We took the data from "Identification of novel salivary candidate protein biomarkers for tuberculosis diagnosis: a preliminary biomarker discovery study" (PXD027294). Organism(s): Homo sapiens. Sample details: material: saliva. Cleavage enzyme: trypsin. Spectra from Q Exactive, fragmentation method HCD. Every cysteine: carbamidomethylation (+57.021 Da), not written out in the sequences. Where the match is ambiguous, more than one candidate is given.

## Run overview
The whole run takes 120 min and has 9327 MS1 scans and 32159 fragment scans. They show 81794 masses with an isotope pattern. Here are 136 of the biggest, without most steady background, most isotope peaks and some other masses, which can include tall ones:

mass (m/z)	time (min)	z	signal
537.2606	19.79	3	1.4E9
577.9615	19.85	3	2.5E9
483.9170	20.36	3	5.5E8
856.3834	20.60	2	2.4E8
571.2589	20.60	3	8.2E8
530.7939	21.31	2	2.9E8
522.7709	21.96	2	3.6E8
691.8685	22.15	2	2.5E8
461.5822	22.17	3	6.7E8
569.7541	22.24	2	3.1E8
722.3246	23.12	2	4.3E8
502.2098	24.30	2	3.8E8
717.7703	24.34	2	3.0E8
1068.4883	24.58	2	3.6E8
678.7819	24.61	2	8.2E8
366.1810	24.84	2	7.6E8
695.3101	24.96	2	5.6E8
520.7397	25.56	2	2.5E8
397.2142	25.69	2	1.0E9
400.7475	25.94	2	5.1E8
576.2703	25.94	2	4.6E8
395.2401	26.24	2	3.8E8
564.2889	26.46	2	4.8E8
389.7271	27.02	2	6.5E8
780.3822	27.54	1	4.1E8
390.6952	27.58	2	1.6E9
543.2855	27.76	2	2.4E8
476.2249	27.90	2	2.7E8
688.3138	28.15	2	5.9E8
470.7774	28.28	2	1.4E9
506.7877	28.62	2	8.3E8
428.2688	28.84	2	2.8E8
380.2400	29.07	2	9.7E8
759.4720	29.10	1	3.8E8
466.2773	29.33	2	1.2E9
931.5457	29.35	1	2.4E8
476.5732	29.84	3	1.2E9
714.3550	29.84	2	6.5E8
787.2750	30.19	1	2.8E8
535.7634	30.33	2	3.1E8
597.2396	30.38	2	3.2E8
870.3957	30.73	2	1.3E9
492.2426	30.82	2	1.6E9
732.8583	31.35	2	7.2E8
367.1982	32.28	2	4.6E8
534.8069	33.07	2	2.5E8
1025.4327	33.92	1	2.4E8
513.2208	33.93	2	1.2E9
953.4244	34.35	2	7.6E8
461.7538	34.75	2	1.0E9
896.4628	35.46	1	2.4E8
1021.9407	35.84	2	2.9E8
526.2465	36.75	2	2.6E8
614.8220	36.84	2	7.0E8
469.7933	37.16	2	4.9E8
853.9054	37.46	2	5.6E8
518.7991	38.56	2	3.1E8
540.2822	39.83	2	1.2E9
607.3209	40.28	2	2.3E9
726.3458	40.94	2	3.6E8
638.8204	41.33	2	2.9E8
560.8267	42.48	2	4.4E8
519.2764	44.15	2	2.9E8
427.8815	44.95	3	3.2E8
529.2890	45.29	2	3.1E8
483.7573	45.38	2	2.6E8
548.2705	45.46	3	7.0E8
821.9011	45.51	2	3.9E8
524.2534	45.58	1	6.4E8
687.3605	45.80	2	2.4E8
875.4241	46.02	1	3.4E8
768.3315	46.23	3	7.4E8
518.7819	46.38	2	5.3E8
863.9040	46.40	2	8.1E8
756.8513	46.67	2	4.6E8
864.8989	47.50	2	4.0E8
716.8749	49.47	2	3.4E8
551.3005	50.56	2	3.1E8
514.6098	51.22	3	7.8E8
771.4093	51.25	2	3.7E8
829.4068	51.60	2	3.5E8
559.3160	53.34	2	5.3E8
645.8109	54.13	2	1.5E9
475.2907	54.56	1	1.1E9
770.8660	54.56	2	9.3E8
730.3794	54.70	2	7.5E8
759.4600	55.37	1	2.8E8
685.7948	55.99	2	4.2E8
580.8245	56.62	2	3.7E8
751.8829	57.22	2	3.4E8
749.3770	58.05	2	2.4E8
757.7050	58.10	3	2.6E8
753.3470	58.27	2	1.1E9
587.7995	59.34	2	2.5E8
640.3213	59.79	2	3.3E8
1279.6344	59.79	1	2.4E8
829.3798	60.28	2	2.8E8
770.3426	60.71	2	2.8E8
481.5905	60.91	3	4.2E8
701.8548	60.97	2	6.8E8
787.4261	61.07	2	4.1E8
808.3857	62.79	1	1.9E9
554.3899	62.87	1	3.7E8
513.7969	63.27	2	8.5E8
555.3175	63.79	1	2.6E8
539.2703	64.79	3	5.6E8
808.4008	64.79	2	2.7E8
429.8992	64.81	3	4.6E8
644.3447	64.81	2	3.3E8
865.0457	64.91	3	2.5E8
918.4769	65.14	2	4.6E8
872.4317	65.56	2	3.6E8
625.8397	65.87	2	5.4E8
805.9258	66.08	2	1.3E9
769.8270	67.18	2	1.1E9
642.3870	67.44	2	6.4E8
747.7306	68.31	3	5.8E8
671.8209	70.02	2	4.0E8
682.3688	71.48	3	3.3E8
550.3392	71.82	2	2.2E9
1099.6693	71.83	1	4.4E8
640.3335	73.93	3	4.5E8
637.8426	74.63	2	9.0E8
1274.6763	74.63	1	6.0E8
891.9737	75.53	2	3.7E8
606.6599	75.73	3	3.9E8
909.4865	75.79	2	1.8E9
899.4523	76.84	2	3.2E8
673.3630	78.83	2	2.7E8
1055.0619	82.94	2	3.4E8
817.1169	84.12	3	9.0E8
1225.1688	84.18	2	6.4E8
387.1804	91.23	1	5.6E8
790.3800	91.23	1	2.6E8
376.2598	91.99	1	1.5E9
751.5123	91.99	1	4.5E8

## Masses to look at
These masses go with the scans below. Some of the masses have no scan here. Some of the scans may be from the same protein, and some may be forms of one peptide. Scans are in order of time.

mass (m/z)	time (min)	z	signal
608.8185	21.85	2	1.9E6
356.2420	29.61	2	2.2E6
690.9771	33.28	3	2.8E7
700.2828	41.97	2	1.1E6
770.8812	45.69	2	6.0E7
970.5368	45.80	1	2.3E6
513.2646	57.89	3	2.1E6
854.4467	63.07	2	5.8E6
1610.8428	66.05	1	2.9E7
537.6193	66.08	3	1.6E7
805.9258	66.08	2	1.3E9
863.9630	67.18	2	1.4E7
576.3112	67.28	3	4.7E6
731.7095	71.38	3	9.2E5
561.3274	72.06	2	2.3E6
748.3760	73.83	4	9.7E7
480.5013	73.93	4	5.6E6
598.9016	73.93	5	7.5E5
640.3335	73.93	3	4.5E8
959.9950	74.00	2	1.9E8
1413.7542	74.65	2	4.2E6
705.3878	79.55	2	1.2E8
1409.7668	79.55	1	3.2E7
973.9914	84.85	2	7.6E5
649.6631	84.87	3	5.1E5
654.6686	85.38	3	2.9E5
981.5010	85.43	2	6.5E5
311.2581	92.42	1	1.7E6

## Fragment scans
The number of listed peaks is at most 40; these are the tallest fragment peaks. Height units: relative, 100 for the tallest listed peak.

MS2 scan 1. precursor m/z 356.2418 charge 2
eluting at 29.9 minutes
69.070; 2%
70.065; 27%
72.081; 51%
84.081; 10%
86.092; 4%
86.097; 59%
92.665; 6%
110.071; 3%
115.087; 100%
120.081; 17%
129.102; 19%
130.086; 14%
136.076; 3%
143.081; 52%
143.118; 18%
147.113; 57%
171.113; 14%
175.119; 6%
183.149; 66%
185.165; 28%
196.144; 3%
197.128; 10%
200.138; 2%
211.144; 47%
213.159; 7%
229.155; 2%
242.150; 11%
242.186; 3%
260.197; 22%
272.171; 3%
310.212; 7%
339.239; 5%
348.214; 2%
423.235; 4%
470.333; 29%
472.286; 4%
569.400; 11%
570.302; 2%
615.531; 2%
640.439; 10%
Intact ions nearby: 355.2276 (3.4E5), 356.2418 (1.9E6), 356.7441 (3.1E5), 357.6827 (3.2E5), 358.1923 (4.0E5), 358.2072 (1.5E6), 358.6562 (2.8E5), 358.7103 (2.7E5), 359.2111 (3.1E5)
Annotated peaks: y1 +K (147.113), y2 +I (260.197), y4 +IP (470.333), y5 +V (569.400), y6 +A (640.439), b2 +AA (143.081), b3 +V (242.150), y1-H2O (129.102), y1-NH3 (130.086), y2-H2O (242.186), y3-H2O (339.239), a2 (115.087), internal-AV-CO (143.118), internal-AV (171.113), internal-IP-CO (183.149), internal-VI-CO (185.165), internal-IP (211.144), internal-VI (213.159), internal-VIP (310.212), P immonium (70.065), V immonium (72.081), K-NH3 immonium (84.081), L/I immonium (86.097)
Sequences that fit:
- AAVIPIK (prob. 98%)
Protein: Prolactin-inducible protein (PIP, P12273)

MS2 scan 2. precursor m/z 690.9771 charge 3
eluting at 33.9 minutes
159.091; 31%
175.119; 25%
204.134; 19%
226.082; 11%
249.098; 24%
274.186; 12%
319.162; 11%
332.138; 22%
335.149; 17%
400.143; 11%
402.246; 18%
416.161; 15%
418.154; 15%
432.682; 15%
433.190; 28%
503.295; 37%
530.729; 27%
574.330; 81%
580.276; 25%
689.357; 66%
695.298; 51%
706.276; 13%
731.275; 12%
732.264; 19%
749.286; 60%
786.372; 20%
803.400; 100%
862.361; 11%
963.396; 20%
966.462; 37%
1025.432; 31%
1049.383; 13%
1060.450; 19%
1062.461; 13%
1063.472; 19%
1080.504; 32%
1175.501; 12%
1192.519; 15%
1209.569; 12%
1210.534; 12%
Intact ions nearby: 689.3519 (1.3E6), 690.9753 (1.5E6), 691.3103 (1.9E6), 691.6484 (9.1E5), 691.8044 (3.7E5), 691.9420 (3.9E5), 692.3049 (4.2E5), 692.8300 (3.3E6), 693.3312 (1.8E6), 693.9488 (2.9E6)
Annotated peaks: y1 +R (175.119), y2 +V (274.186), y3 +Q (402.246), y4 +T (503.295), y5 +A (574.330), y6 +D (689.357), y7 +N (803.400), y8 +Y (966.462), y9 +N (1080.504), b2 +CK[Carbamyl] (332.138), b3 +T (433.190), b7 (749.286), y7-NH3 (786.372), y9-NH3 (1063.472), y10-NH3 (1192.519), b3-NH3 (416.161), b7-H2O (731.275), b7-NH3 (732.264)
Sequences that fit:
- CK[Carbamyl]TGSGDIENYNDATQVR (prob. 50%)
- [Carbamyl]-CKTGSGDIENYNDATQVR (prob. 40%)
Localization is not certain.
Protein: Alpha-amylase 1A (AMY1A, P0DUB6) (or a close relative)

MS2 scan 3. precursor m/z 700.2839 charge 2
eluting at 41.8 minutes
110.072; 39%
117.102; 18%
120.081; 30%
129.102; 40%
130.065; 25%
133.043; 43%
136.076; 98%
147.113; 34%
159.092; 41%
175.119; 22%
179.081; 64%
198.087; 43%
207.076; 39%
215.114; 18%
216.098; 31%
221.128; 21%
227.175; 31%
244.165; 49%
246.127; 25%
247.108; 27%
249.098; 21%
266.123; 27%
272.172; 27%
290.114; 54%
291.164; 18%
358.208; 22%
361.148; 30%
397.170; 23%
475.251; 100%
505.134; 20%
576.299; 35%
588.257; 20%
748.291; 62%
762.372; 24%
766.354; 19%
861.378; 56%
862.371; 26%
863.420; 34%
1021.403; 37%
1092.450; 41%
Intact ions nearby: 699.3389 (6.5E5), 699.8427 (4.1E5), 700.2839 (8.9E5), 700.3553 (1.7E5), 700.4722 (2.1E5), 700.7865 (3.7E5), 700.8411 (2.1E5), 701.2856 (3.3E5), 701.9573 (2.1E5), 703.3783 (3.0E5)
Annotated peaks: y1 +K (147.113), y2 +P (244.165), y3 +N (358.208), y5 +DD (588.257), y6 +C (748.291), y7 +L (861.378), y8 +C (1021.403), y9 +A (1092.450), b1 +[Carbamyl]-Y (207.076), y1-H2O (129.102), b2-H2O (290.114), b3-H2O (361.148), a1 (179.081), internal-CDDN (505.134), C(cam) immonium (133.043), Y immonium (136.076)
Sequences that fit:
- [Carbamyl]-YTACLCDDNPK (prob. 90%)
Protein: Prolactin-inducible protein (PIP, P12273)

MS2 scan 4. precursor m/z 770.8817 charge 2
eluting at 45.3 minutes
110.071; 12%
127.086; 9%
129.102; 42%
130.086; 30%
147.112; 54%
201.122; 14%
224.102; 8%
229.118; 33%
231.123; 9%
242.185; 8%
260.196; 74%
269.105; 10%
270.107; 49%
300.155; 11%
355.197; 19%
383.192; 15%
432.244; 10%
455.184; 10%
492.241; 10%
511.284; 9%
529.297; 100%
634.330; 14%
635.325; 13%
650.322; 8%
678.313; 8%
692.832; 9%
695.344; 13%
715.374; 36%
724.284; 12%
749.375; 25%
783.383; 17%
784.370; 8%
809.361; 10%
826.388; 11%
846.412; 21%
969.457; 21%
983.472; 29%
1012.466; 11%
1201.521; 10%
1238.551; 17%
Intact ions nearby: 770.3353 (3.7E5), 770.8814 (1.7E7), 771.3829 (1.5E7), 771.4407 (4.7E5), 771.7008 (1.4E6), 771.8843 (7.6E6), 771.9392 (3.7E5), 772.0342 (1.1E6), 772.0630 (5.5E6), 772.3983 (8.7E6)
Annotated peaks: y1 +K (147.112), y2 +I (260.196), y4 +GD (432.244), y5 +P (529.297), y6 +W (715.374), y7 +M (846.412), y8 +H (983.472), y8++ (492.241), b2 +LD (229.118), b3 +A (300.155), b6 +SK[Carbamyl]H (695.344), b7 +M (826.388), b8 +W (1012.466), y1-H2O (129.102), y1-NH3 (130.086), y2-H2O (242.185), y5-H2O (511.284), b6-NH3 (678.313), b7-NH3 (809.361), a2 (201.122), internal-HM (269.105), internal-PGD (270.107), internal-PGDI (383.192), internal-HMW (455.184), H immonium (110.071)
Sequences that fit:
- LDASK[Carbamyl]HMWPGDIK (prob. 80%)
Protein: Alpha-amylase 1A (AMY1A, P0DUB6) (or a close relative), if the peptide is right

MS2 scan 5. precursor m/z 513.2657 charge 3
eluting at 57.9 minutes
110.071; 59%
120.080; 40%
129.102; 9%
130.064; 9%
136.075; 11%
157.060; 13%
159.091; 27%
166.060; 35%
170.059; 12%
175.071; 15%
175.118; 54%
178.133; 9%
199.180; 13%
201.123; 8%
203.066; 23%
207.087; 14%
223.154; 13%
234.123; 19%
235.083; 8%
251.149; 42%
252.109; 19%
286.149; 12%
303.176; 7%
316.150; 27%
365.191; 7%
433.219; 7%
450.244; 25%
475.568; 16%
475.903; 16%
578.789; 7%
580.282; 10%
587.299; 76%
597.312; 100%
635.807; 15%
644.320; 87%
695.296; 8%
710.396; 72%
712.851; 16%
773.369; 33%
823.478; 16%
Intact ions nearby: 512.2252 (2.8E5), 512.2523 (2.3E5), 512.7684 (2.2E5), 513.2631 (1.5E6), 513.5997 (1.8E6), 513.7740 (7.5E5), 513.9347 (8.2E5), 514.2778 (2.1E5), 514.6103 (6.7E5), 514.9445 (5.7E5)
Annotated peaks: y1 +R (175.118), y5 (773.369), y8++ +PFR (587.299), y9++ +N (644.320), y10++ +H (712.851), y10+++ (475.568), b2 +IH (251.149), b3 +N (365.191), y2-H2O (286.149), y8-NH3++ (578.789), y9-NH3++ (635.807), a2 (223.154), internal-HN (252.109), H immonium (110.071), F immonium (120.080), W immonium (159.091), y10+++ 13C (475.903)
Sequences that fit:
- IHNPFRPWWER (prob. 99%)
Protein: Alpha-amylase 1A (AMY1A, P0DUB6) (or a close relative)

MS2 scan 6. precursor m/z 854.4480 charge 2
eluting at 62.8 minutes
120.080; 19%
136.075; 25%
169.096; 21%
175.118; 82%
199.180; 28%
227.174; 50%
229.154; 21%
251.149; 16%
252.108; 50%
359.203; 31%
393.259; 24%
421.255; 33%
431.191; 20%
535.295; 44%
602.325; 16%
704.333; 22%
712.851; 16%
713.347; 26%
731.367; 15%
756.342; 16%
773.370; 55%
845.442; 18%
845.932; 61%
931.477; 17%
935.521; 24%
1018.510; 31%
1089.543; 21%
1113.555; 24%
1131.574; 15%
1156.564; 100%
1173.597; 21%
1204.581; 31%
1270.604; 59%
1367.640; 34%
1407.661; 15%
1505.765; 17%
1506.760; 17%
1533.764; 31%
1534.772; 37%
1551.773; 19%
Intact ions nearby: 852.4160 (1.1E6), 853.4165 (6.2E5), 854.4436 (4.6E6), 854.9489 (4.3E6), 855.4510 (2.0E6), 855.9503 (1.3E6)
Against scan 5, the neutral mass is about 170.11 Da heavier. The peaks in common include that scan's y1, y5 and y10++. Moved by the same mass: that scan's b2 to 421.255 (b4 here), b3 to 535.295 (b5 here).
Annotated peaks: y1 +R (175.118), y5 (773.370), y8 +PFR (1173.597), y10++ +HN (712.851), b4 (421.255), b5 +N (535.295), b8 +PFR (935.521), b12 (1533.764), y5-NH3 (756.342), y8-NH3 (1156.564), y9-NH3 (1270.604), y10-NH3 (1407.661), y10-NH3++ (704.333), a4 (393.259), parent-H2O++ (845.442), parent-NH3++ (845.932), internal-IH (251.149), internal-HN (252.108), F immonium (120.080), y10++ 13C (713.347), b12 13C (1534.772)
Sequences that fit:
- VAIHNPFRPWWER (prob. 90%)
Protein: Alpha-amylase 1A (AMY1A, P0DUB6) (or a close relative)

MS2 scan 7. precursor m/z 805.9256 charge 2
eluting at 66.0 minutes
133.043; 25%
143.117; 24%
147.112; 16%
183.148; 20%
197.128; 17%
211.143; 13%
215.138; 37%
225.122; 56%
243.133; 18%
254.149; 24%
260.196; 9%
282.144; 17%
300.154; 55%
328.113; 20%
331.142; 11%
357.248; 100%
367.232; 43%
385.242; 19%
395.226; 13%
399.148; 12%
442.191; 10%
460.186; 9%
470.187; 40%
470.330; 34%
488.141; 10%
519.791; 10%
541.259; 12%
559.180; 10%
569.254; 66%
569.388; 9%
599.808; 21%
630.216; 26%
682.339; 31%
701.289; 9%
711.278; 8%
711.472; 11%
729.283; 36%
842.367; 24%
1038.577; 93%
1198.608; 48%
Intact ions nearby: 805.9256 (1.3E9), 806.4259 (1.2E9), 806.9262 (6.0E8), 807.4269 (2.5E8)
Compared with scan 1, the neutral mass is about 899.37 Da heavier. Recurring here: that scan's y1, y2 and y4.
Annotated peaks: y1 +K (147.112), y2 +I (260.196), y3 +P (357.248), y4 +I (470.330), y7 +AAV (711.472), y10 +PDD (1038.577), y10++ (519.791), y11 +C (1198.608), y11++ (599.808), b2 +EL (243.133), b3 +G (300.154), b2-H2O (225.122), b3-H2O (282.144), b4-H2O (395.226), a2 (215.138), internal-IP-CO (183.148), internal-IP (211.143), internal-PDD (328.113), internal-GIC (331.142), internal-PDDA (399.148), internal-PDDAA (470.187), internal-CPDD (488.141), internal-PDDAAV (569.254), C(cam) immonium (133.043)
Sequences that fit:
- ELGICPDDAAVIPIK (prob. 99%)
Protein: Prolactin-inducible protein (PIP, P12273)

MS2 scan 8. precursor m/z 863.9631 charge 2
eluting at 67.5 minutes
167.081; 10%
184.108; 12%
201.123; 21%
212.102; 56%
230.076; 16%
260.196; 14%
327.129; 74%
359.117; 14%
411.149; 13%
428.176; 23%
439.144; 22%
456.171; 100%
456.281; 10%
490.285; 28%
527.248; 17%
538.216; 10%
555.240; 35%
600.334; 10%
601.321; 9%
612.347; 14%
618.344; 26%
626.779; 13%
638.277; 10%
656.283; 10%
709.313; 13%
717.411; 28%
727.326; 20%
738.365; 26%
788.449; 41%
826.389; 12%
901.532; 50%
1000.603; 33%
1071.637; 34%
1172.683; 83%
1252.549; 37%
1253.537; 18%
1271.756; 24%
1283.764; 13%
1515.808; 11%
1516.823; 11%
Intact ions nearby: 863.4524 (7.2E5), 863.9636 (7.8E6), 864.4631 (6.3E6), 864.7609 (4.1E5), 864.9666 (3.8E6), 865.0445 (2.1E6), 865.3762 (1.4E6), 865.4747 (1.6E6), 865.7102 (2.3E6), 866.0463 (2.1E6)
Annotated peaks: y2 +LK (260.196), y4 +TE (490.285), y5 +Q (618.344), y6 +V (717.411), y7 +A (788.449), y8 +L (901.532), y9 +V (1000.603), y10 +A (1071.637), y11 +T (1172.683), y12 +V (1271.756), y14 +DE (1515.808), b2 +PN (212.102), b3 +D (327.129), b4 +E (456.171), b5 +V (555.240), b6 +T (656.283), b7 +A (727.326), b8 +V (826.389), y5-H2O (600.334), y5-NH3 (601.321), b4-NH3 (439.144), b5-NH3 (538.216), b6-H2O (638.277), b7-H2O (709.313), a2 (184.108), a4 (428.176), a5 (527.248), internal-VT (201.123), internal-ND (230.076), internal-NDE (359.117), y14 13C (1516.823)
Sequences that fit:
- PNDEVTAVLAVQTELK (prob. 99%)
Protein: Prolactin-inducible protein (PIP, P12273)

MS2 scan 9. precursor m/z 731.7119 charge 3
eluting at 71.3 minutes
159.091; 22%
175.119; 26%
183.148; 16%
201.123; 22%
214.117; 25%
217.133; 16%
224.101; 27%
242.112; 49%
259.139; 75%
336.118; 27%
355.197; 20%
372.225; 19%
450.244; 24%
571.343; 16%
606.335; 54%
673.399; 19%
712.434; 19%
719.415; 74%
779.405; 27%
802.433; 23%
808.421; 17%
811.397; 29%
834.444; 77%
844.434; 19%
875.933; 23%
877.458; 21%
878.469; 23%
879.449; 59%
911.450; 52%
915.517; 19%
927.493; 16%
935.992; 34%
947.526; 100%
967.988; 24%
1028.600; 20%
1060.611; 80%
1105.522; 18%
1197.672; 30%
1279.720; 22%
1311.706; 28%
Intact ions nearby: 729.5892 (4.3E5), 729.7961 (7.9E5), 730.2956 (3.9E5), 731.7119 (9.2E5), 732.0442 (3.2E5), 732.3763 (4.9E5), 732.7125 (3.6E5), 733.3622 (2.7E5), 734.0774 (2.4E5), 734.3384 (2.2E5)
Annotated peaks: y1 +R (175.119), y4 +AGF (450.244), y6 +GV (606.335), y7 +I (719.415), y8 +D (834.444), y9 +I (947.526), y10 +L (1060.611), y11 +H (1197.672), y12 +N (1311.706), y14++ +YM[Oxidation] (811.397), y15++ +E (875.933), y16++ +A (911.450), y17++ +I (967.988), b2 +SK[Carbamyl] (259.139), b3 +I (372.225), y14-CH4SO++ (779.405), y16-CH4SO++ (879.449), y17-CH4SO++ (935.992), b2-NH3 (242.112), b3-NH3 (355.197)
Sequences that fit:
- SK[Carbamyl]IAEYM[Oxidation]NHLIDIGVAGFR (prob. 90%)
Protein: Alpha-amylase 1A (AMY1A, P0DUB6) (or a close relative)

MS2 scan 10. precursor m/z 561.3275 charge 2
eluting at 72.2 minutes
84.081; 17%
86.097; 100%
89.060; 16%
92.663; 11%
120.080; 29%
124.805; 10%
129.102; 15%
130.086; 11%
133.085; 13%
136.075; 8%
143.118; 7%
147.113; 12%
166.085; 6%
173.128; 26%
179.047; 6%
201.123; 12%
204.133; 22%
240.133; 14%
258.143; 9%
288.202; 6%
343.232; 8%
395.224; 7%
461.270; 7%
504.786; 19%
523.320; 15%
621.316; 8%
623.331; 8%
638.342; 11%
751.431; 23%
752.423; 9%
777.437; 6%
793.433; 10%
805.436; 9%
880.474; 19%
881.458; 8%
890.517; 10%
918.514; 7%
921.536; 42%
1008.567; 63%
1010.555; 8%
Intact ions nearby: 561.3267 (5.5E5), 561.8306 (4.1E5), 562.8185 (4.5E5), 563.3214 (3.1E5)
Annotated peaks: y1 +K (147.113), y2 +G (204.133), y6 (638.342), y7 +L (751.431), y9 +GL (921.536), y9++ (461.270), y10 +S (1008.567), y10++ (504.786), b2 +LS (201.123), b3 +G (258.143), b6 +LLD[Cation:Na] (621.316), b8 +LA (805.436), b9 +L (918.514), y1-H2O (129.102), y1-NH3 (130.086), b3-H2O (240.133), a2 (173.128), K-NH3 immonium (84.081), L/I immonium (86.097)
Sequences that fit:
- LSGLLDLALGK with a sodium ion in place of a proton (+21.982 Da) (unlocalised) (prob. 90%)
Protein: Alpha-amylase 1A (AMY1A, P0DUB6)

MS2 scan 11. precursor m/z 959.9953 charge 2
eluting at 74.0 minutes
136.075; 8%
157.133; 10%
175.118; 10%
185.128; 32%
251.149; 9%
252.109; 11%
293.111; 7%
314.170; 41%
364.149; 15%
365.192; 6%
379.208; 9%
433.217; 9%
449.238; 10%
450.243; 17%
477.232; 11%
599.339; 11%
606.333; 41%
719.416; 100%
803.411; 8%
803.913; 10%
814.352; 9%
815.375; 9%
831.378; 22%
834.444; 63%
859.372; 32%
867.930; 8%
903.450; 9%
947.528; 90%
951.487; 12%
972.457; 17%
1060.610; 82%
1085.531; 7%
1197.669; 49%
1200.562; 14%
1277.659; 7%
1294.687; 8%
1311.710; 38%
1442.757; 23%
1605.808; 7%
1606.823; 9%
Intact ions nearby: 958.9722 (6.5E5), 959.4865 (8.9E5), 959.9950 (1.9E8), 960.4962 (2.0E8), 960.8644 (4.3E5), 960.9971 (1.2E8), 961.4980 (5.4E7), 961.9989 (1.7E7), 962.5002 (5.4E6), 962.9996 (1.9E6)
Relative to scan 9, the neutral mass is about 274.14 Da lighter. Shared peaks include scan 9's y4, y6, y7, y8, y9, y10, y11 and y12.
Annotated peaks: y1 +R (175.118), y3 +GF (379.208), y4 +A (450.243), y6 +GV (606.333), y7 +I (719.416), y8 +D (834.444), y9 +I (947.528), y10 +L (1060.610), y11 +H (1197.669), y11++ (599.339), y12 +N (1311.710), y13 +M (1442.757), y14 +Y (1605.808), y14++ (803.411), y15++ +E (867.930), y16++ +A (903.450), b2 +IA (185.128), b3 +E (314.170), b4 +Y (477.232), b7 +MNH (859.372), b8 +L (972.457), b9 +I (1085.531), b10 +D (1200.562), y4-NH3 (433.217), y12-NH3 (1294.687), a2 (157.133), a4 (449.238), a7 (831.378), parent-NH3++ (951.487), internal-HL (251.149), internal-NH (252.109), internal-EY (293.111), internal-AEY (364.149), internal-NHL (365.192), Y immonium (136.075), y14++ 13C (803.913), y14 13C (1606.823)
Sequences that fit:
- IAEYMNHLIDIGVAGFR (prob. 99%)
Protein: Alpha-amylase 1A (AMY1A, P0DUB6) (or a close relative)

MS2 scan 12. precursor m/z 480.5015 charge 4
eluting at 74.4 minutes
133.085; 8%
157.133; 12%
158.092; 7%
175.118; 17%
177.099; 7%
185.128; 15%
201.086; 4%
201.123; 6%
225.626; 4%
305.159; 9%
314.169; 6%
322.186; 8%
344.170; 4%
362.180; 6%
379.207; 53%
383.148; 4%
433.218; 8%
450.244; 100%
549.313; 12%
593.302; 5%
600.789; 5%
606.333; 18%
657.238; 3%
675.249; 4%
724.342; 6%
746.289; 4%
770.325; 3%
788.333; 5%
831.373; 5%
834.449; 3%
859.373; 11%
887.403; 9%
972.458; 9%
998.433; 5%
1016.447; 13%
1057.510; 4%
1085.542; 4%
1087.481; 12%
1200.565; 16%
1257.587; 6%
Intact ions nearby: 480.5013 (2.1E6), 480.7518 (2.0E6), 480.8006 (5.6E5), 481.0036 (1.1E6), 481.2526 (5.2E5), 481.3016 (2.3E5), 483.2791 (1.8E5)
Same neutral mass as scan 11, in a different charge state and at about the same time. Recurring here: scan 11's b8, b9, b10, y1, y3, y4, y6 and y8.
Annotated peaks: y1 +R (175.118), y2 +F (322.186), y3 +G (379.207), y4 +A (450.244), y4++ (225.626), y5 +V (549.313), y6 +G (606.333), y8 +DI (834.449), b2 +IA (185.128), b3 +E (314.169), b7 (859.373), b8 +L (972.458), b9 +I (1085.542), b10 +D (1200.565), b10++ (600.789), y1-NH3 (158.092), y2-NH3 (305.159), y3-NH3 (362.180), y4-NH3 (433.218), a2 (157.133), internal-AE (201.086), internal-MNH (383.148)
Sequences that fit:
- IAEYMNHLIDIGVAGFR (prob. 99%)
Protein: Alpha-amylase 1A (AMY1A, P0DUB6) (or a close relative)

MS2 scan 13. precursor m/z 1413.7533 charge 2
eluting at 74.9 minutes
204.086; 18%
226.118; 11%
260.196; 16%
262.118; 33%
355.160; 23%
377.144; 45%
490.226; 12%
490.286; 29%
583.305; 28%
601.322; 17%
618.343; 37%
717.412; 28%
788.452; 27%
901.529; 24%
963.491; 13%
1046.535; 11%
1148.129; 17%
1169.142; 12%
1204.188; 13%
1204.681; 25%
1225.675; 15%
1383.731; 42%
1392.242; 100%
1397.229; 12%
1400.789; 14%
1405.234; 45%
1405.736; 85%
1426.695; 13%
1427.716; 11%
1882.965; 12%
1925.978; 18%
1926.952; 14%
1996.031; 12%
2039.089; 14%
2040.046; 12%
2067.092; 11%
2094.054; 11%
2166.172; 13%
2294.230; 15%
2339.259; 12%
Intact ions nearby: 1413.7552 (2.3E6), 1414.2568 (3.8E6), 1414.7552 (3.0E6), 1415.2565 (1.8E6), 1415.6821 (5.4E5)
Annotated peaks: y2 +LK (260.196), y4 +TE (490.286), y5 +Q (618.343), y6 +V (717.412), y7 +A (788.452), y8 +L (901.529), y13 (1400.789), y21++ (1169.142), y22++ +I (1225.675), b2 +NF (262.118), b3 +D (377.144), b4 +I (490.226), b12 (1426.695), b17 (1925.978), b17++ (963.491), b18 +L (2039.089), y5-NH3 (601.322), b19-H2O++ (1046.535), parent-NH3++ (1405.234), parent-NH3++ 13C (1405.736)
Sequences that fit:
- NFDIPK[Carbamyl]SVRPNDEVTAVLAVQTELK (prob. 25%)
Protein: Prolactin-inducible protein (PIP, P12273), if the peptide is right

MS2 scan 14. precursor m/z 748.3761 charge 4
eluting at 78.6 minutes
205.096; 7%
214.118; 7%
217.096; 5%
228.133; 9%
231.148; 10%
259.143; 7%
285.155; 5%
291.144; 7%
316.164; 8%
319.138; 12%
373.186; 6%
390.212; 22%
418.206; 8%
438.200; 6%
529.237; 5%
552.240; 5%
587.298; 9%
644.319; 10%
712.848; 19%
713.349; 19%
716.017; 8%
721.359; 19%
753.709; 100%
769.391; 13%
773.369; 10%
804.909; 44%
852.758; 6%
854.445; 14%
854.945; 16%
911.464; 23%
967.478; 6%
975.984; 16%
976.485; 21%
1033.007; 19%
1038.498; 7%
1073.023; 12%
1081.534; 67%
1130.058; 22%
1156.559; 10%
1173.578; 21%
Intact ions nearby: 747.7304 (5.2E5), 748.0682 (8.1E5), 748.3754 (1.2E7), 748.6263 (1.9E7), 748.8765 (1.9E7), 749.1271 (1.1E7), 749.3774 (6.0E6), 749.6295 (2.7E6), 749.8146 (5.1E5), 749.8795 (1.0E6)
Against scan 5, this peptide measures about 1452.70 Da heavier. Shared peaks include that scan's y5, y8++, y9++ and y10++.
Annotated peaks: y5 (773.369), y8++ +PFR (587.298), y9++ +N (644.319), y10++ +H (712.848), y11++ +I (769.391), y12++ +A (804.909), y13++ +V (854.445), y14++ +N (911.464), y15++ +E (975.984), y16++ +N (1033.007), y17++ +P (1081.534), y17+++ (721.359), y18++ +P (1130.058), y18+++ (753.709), b2 +GF (205.096), b4 +GG (319.138), b5 +V (418.206), y8-NH3 (1156.559), y15-NH3++ (967.478), y17-NH3++ (1073.023), b6-NH3 (529.237), a4 (291.144), a5 (390.212), internal-NV (214.118), internal-VQ (228.133), internal-GVQ (285.155), internal-PPNEN (552.240), y10++ 13C (713.349), y13++ 13C (854.945), y15++ 13C (976.485)
Sequences that fit:
- GFGGVQVSPPNENVAIHNPFRPWWER (prob. 99%)
Protein: Alpha-amylase 1A (AMY1A, P0DUB6) (or a close relative)

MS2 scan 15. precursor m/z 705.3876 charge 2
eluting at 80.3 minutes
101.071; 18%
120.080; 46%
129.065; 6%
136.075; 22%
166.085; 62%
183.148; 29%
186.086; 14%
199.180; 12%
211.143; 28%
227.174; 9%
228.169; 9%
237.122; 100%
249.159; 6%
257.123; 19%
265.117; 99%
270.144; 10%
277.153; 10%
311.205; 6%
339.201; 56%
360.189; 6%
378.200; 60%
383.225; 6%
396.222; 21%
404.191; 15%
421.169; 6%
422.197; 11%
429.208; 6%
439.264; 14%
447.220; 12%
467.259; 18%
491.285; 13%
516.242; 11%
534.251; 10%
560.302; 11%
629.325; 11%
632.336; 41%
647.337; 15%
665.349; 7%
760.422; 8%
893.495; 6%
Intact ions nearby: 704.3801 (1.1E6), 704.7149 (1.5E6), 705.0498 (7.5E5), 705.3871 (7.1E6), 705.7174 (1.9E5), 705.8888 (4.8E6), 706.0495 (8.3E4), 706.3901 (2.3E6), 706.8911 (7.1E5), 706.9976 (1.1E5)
Annotated peaks: y1 +F (166.085), y2 +A (237.122), y4 +QG (422.197), y6 +PL (632.336), b2 +TY (265.117), b3 +L (378.200), b4 +I (491.285), b6 +SS (665.349), y4-H2O (404.191), b3-H2O (360.189), b5-H2O (560.302), b6-H2O (647.337), b7-H2O (760.422), internal-GA (129.065), internal-IP-CO (183.148), internal-QG (186.086), internal-LI-CO (199.180), internal-IP (211.143), internal-LI (227.174), internal-YL-CO (249.159), internal-QGA (257.123), internal-YL (277.153), internal-PLQ (339.201), internal-PLQG (396.222), internal-PLQGA (467.259), Q immonium (101.071), F immonium (120.080), Y immonium (136.075)
Sequences that fit:
- TYLISSIPLQGAF (prob. 99%)
Protein: Prolactin-inducible protein (PIP, P12273)

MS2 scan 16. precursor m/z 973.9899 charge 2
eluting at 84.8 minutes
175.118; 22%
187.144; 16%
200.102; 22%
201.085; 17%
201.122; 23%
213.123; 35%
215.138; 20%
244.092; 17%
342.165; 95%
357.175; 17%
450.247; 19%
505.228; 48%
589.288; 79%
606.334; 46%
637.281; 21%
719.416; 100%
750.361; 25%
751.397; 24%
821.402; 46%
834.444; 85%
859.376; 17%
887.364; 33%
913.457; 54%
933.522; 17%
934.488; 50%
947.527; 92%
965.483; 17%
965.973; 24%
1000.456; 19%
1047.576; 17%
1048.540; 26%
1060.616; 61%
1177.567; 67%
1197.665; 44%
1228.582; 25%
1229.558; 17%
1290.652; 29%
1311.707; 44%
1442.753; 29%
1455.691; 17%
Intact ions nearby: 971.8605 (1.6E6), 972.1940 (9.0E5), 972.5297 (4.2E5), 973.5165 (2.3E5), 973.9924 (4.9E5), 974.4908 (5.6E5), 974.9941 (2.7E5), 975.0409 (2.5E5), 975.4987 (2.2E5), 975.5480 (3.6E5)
Against scan 12, the neutral mass is about 27.99 Da heavier. Shared peaks include scan 12's y1, y4, y6 and y8. Moved by the same mass: scan 12's b2 to 213.123, b3 to 342.165, b7 to 887.364, b8 to 1000.456.
Annotated peaks: y1 +R (175.118), y4 +AGF (450.247), y6 +GV (606.334), y7 +I (719.416), y8 +D (834.444), y9 +I (947.527), y10 +L (1060.616), y11 +H (1197.665), y12 +N (1311.707), y13 +M (1442.753), b2 +[Formyl]-IA (213.123), b3 +E (342.165), b4 +Y (505.228), b7 +MNH (887.364), b8 +L (1000.456), b10 +ID (1228.582), a7 (859.376), parent-NH3++ (965.483), internal-AE (201.085)
Sequences that fit:
- [Formyl]-IAEYMNHLIDIGVAGFR (prob. 85%)
Protein: Alpha-amylase 1A (AMY1A, P0DUB6) (or a close relative)

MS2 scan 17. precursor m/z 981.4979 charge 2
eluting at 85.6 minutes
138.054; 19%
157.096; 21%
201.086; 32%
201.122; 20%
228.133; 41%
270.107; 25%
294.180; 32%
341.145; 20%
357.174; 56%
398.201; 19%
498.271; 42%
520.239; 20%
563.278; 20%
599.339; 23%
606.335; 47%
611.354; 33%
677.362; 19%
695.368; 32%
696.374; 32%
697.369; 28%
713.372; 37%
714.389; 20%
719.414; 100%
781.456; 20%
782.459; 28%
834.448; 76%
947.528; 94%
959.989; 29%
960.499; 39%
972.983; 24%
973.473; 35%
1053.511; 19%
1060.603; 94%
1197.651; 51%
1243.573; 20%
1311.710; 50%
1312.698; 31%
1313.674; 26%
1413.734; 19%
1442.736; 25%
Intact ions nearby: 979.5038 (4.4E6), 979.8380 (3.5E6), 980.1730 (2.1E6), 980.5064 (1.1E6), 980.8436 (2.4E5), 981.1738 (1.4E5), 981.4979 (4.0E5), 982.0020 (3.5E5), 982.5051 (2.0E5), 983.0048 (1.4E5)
Relative to scan 12, this peptide measures about 43.00 Da heavier. Recurring here: scan 12's y6 and y8. Shifted by that mass: scan 12's b2 to 228.133, b3 to 357.174, b10 to 1243.573.
Annotated peaks: y6 (606.335), y7 +I (719.414), y8 +D (834.448), y9 +I (947.528), y10 +L (1060.603), y11 +H (1197.651), y11++ (599.339), y12 +N (1311.710), y13 +M (1442.736), b1 +[Carbamyl]-I (157.096), b2 +A (228.133), b3 +E (357.174), b4 +Y (520.239), b10 (1243.573), y13-NH3++ (713.372), parent-NH3++ (972.983), internal-AE (201.086)
Sequences that fit:
- [Carbamyl]-IAEYMNHLIDIGVAGFR (prob. 85%)
Protein: Alpha-amylase 1A (AMY1A, P0DUB6) (or a close relative)

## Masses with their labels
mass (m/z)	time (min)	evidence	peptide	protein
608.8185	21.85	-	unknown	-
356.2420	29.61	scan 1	AAVIPIK	PIP
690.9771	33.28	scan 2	CK[Carbamyl]TGSGDIENYNDATQVR (site uncertain)	AMY1A (or a close relative)
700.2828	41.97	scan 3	[Carbamyl]-YTACLCDDNPK	PIP
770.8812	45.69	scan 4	LDASK[Carbamyl]HMWPGDIK (uncertain)	AMY1A (or a close relative), if the peptide is right
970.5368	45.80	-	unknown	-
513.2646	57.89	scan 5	IHNPFRPWWER	AMY1A (or a close relative)
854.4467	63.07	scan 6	VAIHNPFRPWWER	AMY1A (or a close relative)
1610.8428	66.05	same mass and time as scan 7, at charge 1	ELGICPDDAAVIPIK	PIP
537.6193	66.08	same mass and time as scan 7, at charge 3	ELGICPDDAAVIPIK	PIP
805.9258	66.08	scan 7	ELGICPDDAAVIPIK	PIP
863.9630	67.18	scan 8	PNDEVTAVLAVQTELK	PIP
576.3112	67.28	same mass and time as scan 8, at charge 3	PNDEVTAVLAVQTELK	PIP
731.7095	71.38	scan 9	SK[Carbamyl]IAEYM[Oxidation]NHLIDIGVAGFR	AMY1A (or a close relative)
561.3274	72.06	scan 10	LSGLLDLALGK + a sodium ion in place of a proton (+21.982 Da) (site open)	AMY1A
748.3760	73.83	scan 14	GFGGVQVSPPNENVAIHNPFRPWWER	AMY1A (or a close relative)
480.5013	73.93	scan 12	IAEYMNHLIDIGVAGFR	AMY1A (or a close relative)
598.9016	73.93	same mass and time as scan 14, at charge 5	GFGGVQVSPPNENVAIHNPFRPWWER	AMY1A (or a close relative)
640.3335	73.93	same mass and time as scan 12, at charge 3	IAEYMNHLIDIGVAGFR	AMY1A (or a close relative)
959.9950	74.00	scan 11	IAEYMNHLIDIGVAGFR	AMY1A (or a close relative)
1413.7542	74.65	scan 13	NFDIPK[Carbamyl]SVRPNDEVTAVLAVQTELK (only a guess)	PIP, if the peptide is right
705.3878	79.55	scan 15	TYLISSIPLQGAF	PIP
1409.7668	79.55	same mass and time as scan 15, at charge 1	TYLISSIPLQGAF	PIP
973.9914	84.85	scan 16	[Formyl]-IAEYMNHLIDIGVAGFR	AMY1A (or a close relative)
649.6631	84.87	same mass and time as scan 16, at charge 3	[Formyl]-IAEYMNHLIDIGVAGFR	AMY1A (or a close relative)
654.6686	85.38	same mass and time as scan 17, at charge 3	[Carbamyl]-IAEYMNHLIDIGVAGFR	AMY1A (or a close relative)
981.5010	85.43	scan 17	[Carbamyl]-IAEYMNHLIDIGVAGFR	AMY1A (or a close relative)
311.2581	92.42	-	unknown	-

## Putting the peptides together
- Scans 1, 3, 7, 8 and 15: 5 peptides of Prolactin-inducible protein (PIP, P12273). These scans cover residues 48-63, 70-82, 86-96 and 119-133 of its 146 residues. Scan 13 may belong here too.
- Scans 2, 5, 6, 9, 10, 11, 12, 14, 16 and 17: 7 peptides of Alpha-amylase 1A (AMY1A, P0DUB6). These scans cover residues 51-76, 156-173, 177-187 and 192-210 of its 511 residues. 6 of the peptides could also come from a close relative. Scan 4 may belong here too.